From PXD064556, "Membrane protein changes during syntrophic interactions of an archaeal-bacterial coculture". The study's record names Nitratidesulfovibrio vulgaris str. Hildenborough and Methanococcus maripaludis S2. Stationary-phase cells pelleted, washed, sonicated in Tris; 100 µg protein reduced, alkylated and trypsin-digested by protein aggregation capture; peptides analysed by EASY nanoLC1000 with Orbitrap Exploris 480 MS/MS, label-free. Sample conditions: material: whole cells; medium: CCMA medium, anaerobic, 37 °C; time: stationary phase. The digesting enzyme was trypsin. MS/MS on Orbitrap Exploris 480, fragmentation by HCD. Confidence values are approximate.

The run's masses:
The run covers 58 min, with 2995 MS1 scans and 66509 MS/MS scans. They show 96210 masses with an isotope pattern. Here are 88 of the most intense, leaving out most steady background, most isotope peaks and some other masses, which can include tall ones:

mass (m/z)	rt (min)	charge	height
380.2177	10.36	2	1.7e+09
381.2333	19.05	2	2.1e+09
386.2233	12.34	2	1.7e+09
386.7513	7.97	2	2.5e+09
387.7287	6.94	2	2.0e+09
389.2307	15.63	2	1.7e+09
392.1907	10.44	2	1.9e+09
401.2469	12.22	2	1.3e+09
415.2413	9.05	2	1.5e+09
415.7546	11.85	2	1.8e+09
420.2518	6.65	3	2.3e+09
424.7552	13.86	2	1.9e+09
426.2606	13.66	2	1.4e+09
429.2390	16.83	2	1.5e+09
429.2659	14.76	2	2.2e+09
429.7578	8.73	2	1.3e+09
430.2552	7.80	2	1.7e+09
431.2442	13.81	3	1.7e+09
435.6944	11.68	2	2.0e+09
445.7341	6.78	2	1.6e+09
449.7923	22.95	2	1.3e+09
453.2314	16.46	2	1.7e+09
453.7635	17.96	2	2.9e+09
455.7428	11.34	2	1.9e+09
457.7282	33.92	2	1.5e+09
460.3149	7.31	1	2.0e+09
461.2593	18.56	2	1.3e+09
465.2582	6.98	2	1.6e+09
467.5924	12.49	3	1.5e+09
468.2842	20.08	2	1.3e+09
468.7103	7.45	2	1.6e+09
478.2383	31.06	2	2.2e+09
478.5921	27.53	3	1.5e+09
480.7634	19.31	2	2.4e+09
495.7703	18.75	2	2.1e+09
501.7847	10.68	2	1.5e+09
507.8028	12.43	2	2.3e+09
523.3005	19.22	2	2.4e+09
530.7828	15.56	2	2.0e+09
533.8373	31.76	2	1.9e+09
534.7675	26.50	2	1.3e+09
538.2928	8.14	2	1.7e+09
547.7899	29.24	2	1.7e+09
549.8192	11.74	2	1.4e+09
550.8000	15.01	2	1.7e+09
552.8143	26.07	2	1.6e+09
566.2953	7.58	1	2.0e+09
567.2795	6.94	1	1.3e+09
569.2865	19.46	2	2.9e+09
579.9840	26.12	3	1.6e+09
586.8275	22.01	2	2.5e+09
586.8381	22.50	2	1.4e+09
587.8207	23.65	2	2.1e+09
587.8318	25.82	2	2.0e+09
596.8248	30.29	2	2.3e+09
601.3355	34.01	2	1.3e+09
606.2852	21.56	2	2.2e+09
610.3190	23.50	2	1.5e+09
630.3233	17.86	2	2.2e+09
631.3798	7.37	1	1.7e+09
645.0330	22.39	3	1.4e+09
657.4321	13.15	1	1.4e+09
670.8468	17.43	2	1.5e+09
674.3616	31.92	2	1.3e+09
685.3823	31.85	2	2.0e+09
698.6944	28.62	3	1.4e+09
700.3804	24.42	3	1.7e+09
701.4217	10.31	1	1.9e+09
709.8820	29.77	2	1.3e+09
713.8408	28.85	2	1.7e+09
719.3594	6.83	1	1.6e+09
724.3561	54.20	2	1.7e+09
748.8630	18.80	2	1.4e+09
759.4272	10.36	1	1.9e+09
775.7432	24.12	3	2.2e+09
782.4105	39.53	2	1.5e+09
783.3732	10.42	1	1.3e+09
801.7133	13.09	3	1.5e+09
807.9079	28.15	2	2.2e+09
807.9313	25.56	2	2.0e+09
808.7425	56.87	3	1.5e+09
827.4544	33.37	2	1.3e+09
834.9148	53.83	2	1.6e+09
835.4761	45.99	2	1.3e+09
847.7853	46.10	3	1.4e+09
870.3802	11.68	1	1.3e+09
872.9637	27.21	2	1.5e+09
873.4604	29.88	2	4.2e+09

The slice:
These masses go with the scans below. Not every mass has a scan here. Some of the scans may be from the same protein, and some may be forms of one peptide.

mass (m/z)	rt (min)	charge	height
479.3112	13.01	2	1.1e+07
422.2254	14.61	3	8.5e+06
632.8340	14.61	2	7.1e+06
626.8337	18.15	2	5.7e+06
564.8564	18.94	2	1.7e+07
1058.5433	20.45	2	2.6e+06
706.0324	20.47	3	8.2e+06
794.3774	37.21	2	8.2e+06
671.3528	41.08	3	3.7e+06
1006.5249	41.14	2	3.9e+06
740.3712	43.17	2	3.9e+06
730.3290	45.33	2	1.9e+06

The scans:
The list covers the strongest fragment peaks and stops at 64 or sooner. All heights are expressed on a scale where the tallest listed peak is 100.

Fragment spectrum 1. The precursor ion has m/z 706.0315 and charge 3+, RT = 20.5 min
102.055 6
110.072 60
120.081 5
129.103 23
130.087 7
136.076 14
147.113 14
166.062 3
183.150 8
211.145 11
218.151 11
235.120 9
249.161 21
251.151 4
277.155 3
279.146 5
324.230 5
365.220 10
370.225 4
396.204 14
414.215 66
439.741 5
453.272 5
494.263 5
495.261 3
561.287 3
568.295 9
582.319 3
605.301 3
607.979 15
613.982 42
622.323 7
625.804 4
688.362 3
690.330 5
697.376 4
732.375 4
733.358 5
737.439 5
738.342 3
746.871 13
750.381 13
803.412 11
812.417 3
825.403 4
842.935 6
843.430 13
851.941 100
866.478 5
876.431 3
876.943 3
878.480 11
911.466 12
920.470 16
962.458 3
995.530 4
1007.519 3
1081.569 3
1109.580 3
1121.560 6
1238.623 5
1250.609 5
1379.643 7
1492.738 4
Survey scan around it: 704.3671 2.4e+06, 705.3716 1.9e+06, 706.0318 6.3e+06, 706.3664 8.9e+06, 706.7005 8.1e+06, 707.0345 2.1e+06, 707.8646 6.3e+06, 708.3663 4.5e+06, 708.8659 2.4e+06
Top candidate: YIHPLLEENEKQQEFAK
Probability correct: 99%
Explained peaks: 102.055 [imm. E], 110.072 [imm. H], 120.081 [imm. F], 129.103 [y1-H2O], 130.087 [y1-NH3], 136.076 [imm. Y], 147.113 [y1], 183.150 [internal PL-CO], 211.145 [internal PL], 218.151 [y2], 235.120 [internal HP], 249.161 [a2], 251.151 [internal IH], 277.155 [b2], 324.230 [internal PLL], 365.220 [y3], 396.204 [b3-H2O], 414.215 [b3], 439.741 [y7^2], 453.272 [internal PLLE], 494.263 [y4], 495.261 [y8-H2O^2], 561.287 [y9^2], 568.295 [y14^3], 582.319 [internal PLLEE], 605.301 [y5-NH3], 613.982 [y15^3], 622.323 [y5], 625.804 [y10^2], 690.330 [y11^2], 732.375 [y6-H2O], 733.358 [y6-NH3], 737.439 [b6], 746.871 [y12^2], 750.381 [y6], 803.412 [y13^2], 842.935 [y14-H2O^2], 843.430 [y14-NH3^2], 851.941 [y14^2], 866.478 [b7], 876.431 [b14^2], 878.480 [y7], 911.466 [y15-H2O^2], 920.470 [y15^2], 995.530 [b8], 1007.519 [y8], 1081.569 [a9], 1109.580 [b9], 1121.560 [y9], 1238.623 [b10], 1250.609 [y10], 1379.643 [y11], 1492.738 [y12]

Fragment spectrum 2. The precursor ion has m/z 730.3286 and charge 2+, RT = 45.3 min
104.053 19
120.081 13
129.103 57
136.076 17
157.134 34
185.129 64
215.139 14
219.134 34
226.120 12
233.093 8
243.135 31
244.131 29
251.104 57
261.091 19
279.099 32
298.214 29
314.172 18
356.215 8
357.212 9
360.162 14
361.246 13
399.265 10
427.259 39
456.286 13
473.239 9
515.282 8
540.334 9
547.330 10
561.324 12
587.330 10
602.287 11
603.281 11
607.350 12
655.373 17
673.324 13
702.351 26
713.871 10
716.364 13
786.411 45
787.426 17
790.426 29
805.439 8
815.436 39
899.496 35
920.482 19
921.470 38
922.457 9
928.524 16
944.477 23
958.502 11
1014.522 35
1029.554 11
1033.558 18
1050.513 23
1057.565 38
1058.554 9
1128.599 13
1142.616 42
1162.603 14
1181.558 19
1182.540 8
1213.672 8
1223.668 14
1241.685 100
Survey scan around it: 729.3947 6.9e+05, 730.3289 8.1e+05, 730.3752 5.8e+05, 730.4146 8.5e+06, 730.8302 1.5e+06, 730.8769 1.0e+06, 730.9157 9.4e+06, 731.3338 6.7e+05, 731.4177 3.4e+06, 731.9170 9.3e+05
Top candidate: DYMEMGWWTLK
Probability correct: 99%
Explained peaks: 104.053 [imm. M], 129.103 [y1-H2O], 136.076 [imm. Y], 251.104 [a2], 261.091 [b2-H2O], 279.099 [b2], 361.246 [y3], 547.330 [y4], 790.426 [y6], 921.470 [y7], 1050.513 [y8], 1181.558 [y9]
Apparently also in the isolation window: LALELDMIDKVIS (2+), giving 185.129 [b2], 219.134 [y2], 298.214 [b3], 427.259 [b4], 561.324 [y5], 655.373 [b6], 786.411 [b7], 899.496 [b8], 920.482 [y8], 1014.522 [b9], 1033.558 [y9], 1142.616 [b10], 1162.603 [y10], 1241.685 [b11]

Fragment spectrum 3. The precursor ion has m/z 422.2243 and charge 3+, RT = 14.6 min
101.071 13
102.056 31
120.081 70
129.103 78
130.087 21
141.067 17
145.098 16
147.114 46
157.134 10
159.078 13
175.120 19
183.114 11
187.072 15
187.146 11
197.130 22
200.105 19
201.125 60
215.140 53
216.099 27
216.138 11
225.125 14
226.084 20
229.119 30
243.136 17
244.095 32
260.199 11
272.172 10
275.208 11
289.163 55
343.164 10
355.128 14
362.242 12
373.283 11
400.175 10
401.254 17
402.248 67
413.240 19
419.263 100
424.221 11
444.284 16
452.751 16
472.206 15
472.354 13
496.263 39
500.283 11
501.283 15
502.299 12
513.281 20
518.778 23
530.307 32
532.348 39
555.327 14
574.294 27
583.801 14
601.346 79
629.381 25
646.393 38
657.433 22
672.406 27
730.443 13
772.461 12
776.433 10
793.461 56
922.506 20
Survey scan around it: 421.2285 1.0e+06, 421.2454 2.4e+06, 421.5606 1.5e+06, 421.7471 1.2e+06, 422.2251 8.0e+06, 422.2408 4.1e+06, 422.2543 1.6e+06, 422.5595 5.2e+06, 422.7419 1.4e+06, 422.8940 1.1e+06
Top candidate: VENEFNIGSKK
Probability correct: 99%
Explained peaks: 102.056 [imm. E], 120.081 [imm. F], 129.103 [y1-H2O], 130.087 [y1-NH3], 147.114 [y1], 201.125 [a2], 229.119 [b2], 275.208 [y2], 343.164 [b3], 362.242 [y3], 401.254 [y4-H2O], 419.263 [y4], 452.751 [y8-H2O^2], 472.206 [b4], 518.778 [y9^2], 532.348 [y5], 574.294 [y10-H2O^2], 646.393 [y6], 776.433 [y7-NH3], 793.461 [y7], 922.506 [y8]

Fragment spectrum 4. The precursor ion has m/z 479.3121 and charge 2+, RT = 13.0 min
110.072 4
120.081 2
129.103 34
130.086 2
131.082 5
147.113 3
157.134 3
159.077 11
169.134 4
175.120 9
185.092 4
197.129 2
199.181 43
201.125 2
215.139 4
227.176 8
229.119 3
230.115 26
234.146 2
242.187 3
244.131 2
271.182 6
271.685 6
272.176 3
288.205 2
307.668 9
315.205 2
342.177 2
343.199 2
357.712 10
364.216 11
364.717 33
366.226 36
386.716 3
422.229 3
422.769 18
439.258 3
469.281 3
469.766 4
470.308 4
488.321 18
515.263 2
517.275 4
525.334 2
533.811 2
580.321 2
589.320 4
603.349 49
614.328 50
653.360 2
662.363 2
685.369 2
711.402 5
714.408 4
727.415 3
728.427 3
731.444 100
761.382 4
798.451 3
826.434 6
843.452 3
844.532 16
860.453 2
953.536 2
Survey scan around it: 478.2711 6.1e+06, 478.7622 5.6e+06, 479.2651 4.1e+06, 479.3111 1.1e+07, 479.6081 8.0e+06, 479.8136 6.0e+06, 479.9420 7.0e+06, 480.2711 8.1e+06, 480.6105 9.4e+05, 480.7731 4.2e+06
Top candidate: IIKDTVLR
Probability correct: 99%
Explained peaks: 175.120 [y1], 199.181 [a2], 201.125 [internal TV], 227.176 [b2], 242.187 [internal IK], 244.131 [internal KD], 288.205 [y2], 357.712 [y6-NH3^2], 366.226 [y6^2], 422.769 [y7^2], 470.308 [precursor-H2O^2], 488.321 [y4], 603.349 [y5], 731.444 [y6], 844.532 [y7]

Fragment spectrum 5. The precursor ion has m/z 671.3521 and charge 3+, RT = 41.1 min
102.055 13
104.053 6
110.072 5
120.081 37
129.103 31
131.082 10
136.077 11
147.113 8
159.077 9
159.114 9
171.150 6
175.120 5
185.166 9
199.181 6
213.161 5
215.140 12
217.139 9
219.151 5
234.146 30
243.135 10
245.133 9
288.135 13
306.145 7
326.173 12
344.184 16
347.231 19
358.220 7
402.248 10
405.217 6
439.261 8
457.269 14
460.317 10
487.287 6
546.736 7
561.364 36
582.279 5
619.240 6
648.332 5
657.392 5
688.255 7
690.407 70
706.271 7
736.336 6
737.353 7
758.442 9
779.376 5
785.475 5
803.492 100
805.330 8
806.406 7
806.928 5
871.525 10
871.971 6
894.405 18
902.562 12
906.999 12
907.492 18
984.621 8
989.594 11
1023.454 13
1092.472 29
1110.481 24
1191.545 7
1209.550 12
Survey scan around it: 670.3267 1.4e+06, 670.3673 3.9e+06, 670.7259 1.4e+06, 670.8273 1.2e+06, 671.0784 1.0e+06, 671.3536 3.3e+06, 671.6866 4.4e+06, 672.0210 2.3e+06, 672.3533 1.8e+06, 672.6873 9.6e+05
Top candidate: GTFVKDMDESVIETLISK
Probability correct: 50%
Runners-up: GTFVKDMDESVIETLLSK 50%
Mass alone cannot separate the I and L versions.
Explained peaks under the best match: 102.055 [imm. E], 104.053 [imm. M], 120.081 [imm. F], 129.103 [y1-H2O], 131.082 [a2], 147.113 [y1], 159.077 [b2], 185.166 [internal VI-CO], 213.161 [internal VI], 215.140 [internal TL], 234.146 [y2], 243.135 [internal IE], 288.135 [b3-H2O], 306.145 [b3], 326.173 [internal IET-H2O], 344.184 [internal IET], 347.231 [y3], 402.248 [y7^2], 405.217 [b4], 457.269 [internal IETL], 460.317 [y4], 546.736 [b10-H2O^2], 561.364 [y5], 648.332 [b6], 690.407 [y6], 779.376 [b7], 785.475 [y7-H2O], 803.492 [y7], 894.405 [b8], 902.562 [y8], 989.594 [y9], 1023.454 [b9], 1092.472 [b10-H2O], 1110.481 [b10], 1191.545 [b11-H2O], 1209.550 [b11]

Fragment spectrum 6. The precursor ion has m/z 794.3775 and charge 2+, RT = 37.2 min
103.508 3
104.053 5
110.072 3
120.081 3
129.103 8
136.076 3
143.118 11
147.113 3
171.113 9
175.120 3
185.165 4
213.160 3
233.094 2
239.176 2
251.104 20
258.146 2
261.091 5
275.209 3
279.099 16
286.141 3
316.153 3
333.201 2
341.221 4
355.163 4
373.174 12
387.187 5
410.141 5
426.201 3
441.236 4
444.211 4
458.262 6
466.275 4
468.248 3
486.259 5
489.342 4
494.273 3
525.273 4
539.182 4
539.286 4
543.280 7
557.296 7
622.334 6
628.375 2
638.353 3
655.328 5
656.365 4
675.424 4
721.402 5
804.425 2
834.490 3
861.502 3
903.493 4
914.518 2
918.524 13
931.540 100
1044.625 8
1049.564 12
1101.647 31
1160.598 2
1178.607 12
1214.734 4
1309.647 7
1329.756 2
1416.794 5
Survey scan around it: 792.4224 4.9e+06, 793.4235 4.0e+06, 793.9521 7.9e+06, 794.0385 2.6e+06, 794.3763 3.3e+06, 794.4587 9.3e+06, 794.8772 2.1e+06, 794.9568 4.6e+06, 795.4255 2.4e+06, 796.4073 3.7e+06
Against scan 2, the neutral mass is about 128.10 Da heavier. The peaks in common include that scan's b2. Moved by the same mass: that scan's y3 to 489.342 (y4 here), y4 to 675.424 (y5 here), y6 to 918.524 (y7 here), y7 to 1049.564 (y8 here), y8 to 1178.607 (y9 here).
Top candidate: DYMEMGWWTLKK
Probability correct: 99%
Explained peaks: 104.053 [imm. M], 129.103 [y1-H2O], 136.076 [imm. Y], 147.113 [y1], 251.104 [a2], 261.091 [b2-H2O], 275.209 [y2], 279.099 [b2], 410.141 [b3], 489.342 [y4], 539.182 [b4], 655.328 [y10^2], 675.424 [y5], 861.502 [y6], 918.524 [y7], 1049.564 [y8], 1160.598 [y9-H2O], 1178.607 [y9], 1309.647 [y10]
Apparently also in the isolation window: AVSDLGLPLVQYGVR (2+), giving 171.113 [b2], 175.120 [y1], 258.146 [b3], 373.174 [b4], 486.259 [b5], 494.273 [y4], 543.280 [b6], 622.334 [y5], 656.365 [b7], 721.402 [y6], 834.490 [y7], 931.540 [y8], 1044.625 [y9], 1101.647 [y10], 1214.734 [y11], 1329.756 [y12], 1416.794 [y13]

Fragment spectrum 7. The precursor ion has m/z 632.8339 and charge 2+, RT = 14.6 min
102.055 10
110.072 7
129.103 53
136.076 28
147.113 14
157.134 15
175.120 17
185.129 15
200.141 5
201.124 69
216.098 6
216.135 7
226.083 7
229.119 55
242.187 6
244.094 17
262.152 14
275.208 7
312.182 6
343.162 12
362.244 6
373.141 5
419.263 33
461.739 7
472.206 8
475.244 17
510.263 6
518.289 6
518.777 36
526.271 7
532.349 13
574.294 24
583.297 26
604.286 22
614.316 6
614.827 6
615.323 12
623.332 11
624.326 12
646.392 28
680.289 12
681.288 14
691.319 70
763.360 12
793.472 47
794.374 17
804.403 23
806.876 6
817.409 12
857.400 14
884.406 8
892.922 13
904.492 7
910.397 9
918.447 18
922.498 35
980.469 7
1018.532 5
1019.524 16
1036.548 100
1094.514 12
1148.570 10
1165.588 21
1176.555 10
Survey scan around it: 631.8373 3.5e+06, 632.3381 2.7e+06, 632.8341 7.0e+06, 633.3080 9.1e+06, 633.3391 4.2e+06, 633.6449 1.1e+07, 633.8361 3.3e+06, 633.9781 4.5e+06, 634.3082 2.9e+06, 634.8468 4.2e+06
Same neutral mass as scan 3, at another charge and at about the same time. Recurring here: that scan's y1, y2, y3, y4, y5, y6, y8 and y9^2.
Top candidate: VENEFNIGSKK
Probability correct: 99%
Explained peaks: 102.055 [imm. E], 129.103 [y1-H2O], 147.113 [y1], 201.124 [a2], 216.098 [internal EN-CO], 216.135 [internal SK], 226.083 [internal EN-H2O], 229.119 [b2], 244.094 [internal EN], 275.208 [y2], 343.162 [b3], 362.244 [y3], 419.263 [y4], 472.206 [b4], 510.263 [y9-NH3^2], 518.777 [y9^2], 532.349 [y5], 574.294 [y10-H2O^2], 583.297 [y10^2], 624.326 [precursor-NH3^2], 646.392 [y6], 904.492 [y8-H2O], 922.498 [y8], 1018.532 [y9-H2O], 1019.524 [y9-NH3], 1036.548 [y9], 1148.570 [y10-NH3], 1165.588 [y10]
Apparently also in the isolation window: IATSKGDGSYNLSEYHR (3+), giving 175.120 [y1], 185.129 [b2], 312.182 [y2], 475.244 [y3], 604.286 [y4], 691.319 [y5], 804.403 [y6], 817.409 [b9], 918.447 [y7], 980.469 [b10], 1094.514 [b11]

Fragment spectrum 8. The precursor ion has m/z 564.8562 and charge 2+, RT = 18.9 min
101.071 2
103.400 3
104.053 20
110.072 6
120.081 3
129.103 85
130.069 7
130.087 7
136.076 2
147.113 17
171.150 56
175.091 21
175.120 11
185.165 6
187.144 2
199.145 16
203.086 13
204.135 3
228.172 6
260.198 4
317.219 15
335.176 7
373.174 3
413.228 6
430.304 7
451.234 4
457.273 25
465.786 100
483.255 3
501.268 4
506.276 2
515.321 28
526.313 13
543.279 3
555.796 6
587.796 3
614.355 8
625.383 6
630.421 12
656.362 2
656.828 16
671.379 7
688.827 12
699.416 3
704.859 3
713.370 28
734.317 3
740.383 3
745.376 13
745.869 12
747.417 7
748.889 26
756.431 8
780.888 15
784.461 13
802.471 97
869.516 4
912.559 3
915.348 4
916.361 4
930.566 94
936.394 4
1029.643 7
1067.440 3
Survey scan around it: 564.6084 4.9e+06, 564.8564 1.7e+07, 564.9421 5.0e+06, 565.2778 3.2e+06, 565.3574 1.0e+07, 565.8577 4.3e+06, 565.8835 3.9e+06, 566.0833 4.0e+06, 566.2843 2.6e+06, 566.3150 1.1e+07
Top candidate: VVKGDSLIGLK
Probability correct: 99%
Explained peaks: 129.103 [y1-H2O], 130.087 [y1-NH3], 147.113 [y1], 171.150 [a2], 199.145 [b2], 228.172 [internal VK], 260.198 [y2], 317.219 [y3], 373.174 [internal GDSL], 430.304 [y4], 457.273 [y9-NH3^2], 465.786 [y9^2], 515.321 [y10^2], 630.421 [y6], 784.461 [y8-H2O], 802.471 [y8], 869.516 [b9], 912.559 [y9-H2O], 930.566 [y9], 1029.643 [y10]
Apparently also in the isolation window: MALSDRM[+15.9949]DMVLTHR (3+), giving 175.120 [y1], 203.086 [b2], 413.228 [y3], 526.313 [y4], 625.383 [y5], 936.394 [b8], 1067.440 [b9]

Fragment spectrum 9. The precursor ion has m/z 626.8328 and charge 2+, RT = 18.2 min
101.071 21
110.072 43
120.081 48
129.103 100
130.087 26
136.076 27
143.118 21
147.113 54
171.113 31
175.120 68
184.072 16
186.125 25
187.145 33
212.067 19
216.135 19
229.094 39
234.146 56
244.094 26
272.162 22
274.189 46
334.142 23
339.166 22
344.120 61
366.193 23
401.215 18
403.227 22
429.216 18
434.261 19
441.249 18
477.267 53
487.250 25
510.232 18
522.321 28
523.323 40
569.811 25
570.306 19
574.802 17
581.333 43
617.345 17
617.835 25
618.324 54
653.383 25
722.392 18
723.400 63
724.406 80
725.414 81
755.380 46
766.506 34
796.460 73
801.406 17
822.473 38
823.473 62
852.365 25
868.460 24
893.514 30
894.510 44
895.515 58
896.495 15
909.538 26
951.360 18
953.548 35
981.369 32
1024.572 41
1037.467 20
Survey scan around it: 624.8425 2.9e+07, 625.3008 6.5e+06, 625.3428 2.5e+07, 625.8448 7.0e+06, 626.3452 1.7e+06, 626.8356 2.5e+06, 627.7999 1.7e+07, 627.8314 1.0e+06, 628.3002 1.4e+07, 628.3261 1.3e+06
Top candidate: NNDISKFSISK
Probability correct: 99%
Explained peaks: 120.081 [imm. F], 129.103 [y1-H2O], 130.087 [y1-NH3], 147.113 [y1], 212.067 [b2-NH3], 216.135 [y2-H2O], 229.094 [b2], 234.146 [y2], 344.120 [b3], 434.261 [y4], 569.811 [y10^2], 581.333 [y5], 618.324 [precursor-NH3^2], 796.460 [y7], 909.538 [y8], 1024.572 [y9]

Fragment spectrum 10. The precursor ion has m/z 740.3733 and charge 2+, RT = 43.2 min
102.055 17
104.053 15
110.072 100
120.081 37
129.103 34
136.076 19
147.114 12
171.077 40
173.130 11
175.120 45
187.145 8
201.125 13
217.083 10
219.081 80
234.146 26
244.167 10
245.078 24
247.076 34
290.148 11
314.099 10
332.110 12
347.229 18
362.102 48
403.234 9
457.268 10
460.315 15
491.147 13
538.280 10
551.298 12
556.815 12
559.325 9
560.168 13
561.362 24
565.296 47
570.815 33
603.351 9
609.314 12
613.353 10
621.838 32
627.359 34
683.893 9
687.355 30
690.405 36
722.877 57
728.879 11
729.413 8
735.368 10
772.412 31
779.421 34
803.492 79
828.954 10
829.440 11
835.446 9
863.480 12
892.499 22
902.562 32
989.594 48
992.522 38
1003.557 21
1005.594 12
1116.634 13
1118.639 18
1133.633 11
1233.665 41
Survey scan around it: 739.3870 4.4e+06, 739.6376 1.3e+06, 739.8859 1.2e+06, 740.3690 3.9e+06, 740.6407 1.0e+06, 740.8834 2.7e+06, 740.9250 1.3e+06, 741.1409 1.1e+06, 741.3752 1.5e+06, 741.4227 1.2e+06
Top candidate: DMDESVIETLISK
Probability correct: 50%
Runners-up: DMDESVIETLLSK 50%
Mass alone cannot separate the I and L versions.
Explained peaks under the best match: 102.055 [imm. E], 104.053 [imm. M], 129.103 [y1-H2O], 147.114 [y1], 219.081 [a2], 234.146 [y2], 247.076 [b2], 314.099 [internal DES-H2O], 332.110 [internal DES], 347.229 [y3], 362.102 [b3], 457.268 [internal IETL], 460.315 [y4], 491.147 [b4], 560.168 [b5-H2O], 561.362 [y5], 690.405 [y6], 803.492 [y7], 902.562 [y8], 989.594 [y9], 1118.639 [y10], 1233.665 [y11]
Apparently also in the isolation window: SLFGALLGLAPHER (2+), giving 175.120 [y1], 201.125 [b2], 538.280 [y4], 609.314 [y5], 779.421 [y7], 892.499 [y8], 1005.594 [y9]

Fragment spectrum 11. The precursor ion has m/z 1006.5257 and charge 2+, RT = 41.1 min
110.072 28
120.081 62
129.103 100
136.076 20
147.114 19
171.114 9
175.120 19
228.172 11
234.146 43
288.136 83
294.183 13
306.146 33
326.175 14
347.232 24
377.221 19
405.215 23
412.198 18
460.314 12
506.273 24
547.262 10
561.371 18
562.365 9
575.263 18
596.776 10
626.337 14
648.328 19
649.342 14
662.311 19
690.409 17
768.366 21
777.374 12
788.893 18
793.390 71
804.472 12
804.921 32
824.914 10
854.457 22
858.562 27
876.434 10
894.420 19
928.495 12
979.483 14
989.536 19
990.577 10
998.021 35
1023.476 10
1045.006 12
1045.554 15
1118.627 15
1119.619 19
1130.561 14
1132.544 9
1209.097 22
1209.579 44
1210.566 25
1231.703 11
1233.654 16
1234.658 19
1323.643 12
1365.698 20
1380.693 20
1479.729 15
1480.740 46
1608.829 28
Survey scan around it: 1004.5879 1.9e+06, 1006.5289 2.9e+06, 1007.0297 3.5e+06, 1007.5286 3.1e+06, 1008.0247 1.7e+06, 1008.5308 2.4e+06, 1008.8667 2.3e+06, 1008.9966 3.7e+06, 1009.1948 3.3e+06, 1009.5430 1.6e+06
Top candidate: GTFVKDMDESVIETLISK
Probability correct: 50%
Runners-up: GTFVKDMDESVIETLLSK 50%
Mass alone cannot separate the I and L versions.
Explained peaks under the best match: 120.081 [imm. F], 129.103 [y1-H2O], 147.114 [y1], 234.146 [y2], 288.136 [b3-H2O], 306.146 [b3], 347.232 [y3], 377.221 [a4], 405.215 [b4], 460.314 [y4], 561.371 [y5], 596.776 [b11-NH3^2], 648.328 [b6], 690.409 [y6], 768.366 [b14-NH3^2], 894.420 [b8], 998.021 [precursor-NH3^2], 1118.627 [y10], 1233.654 [y11], 1234.658 [y11 isotope], 1479.729 [y13]

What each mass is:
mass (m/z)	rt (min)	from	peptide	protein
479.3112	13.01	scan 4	IIKDTVLR	ileS
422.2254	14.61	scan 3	VENEFNIGSKK	ileS
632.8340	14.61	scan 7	VENEFNIGSKK	ileS
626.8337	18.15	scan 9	NNDISKFSISK	ileS
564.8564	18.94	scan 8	VVKGDSLIGLK	ileS
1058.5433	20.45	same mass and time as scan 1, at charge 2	YIHPLLEENEKQQEFAK	ileS
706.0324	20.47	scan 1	YIHPLLEENEKQQEFAK	ileS
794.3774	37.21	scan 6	DYMEMGWWTLKK	ileS
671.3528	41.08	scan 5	GTFVKDMDESVIETLISK (I or L uncertain)	ileS
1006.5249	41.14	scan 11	GTFVKDMDESVIETLISK (I or L uncertain)	ileS
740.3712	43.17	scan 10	DMDESVIETLISK (I or L uncertain)	ileS
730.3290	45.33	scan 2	DYMEMGWWTLK	ileS

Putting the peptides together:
- Scans 1, 2, 3, 4, 5, 6, 7, 8, 9, 10 and 11: 9 peptides of Isoleucine--tRNA ligase (ileS, Q6LX78, Methanococcus maripaludis). These scans cover residues 61-68, 94-104, 153-164, 274-312 and 372-389 of its 1034 residues.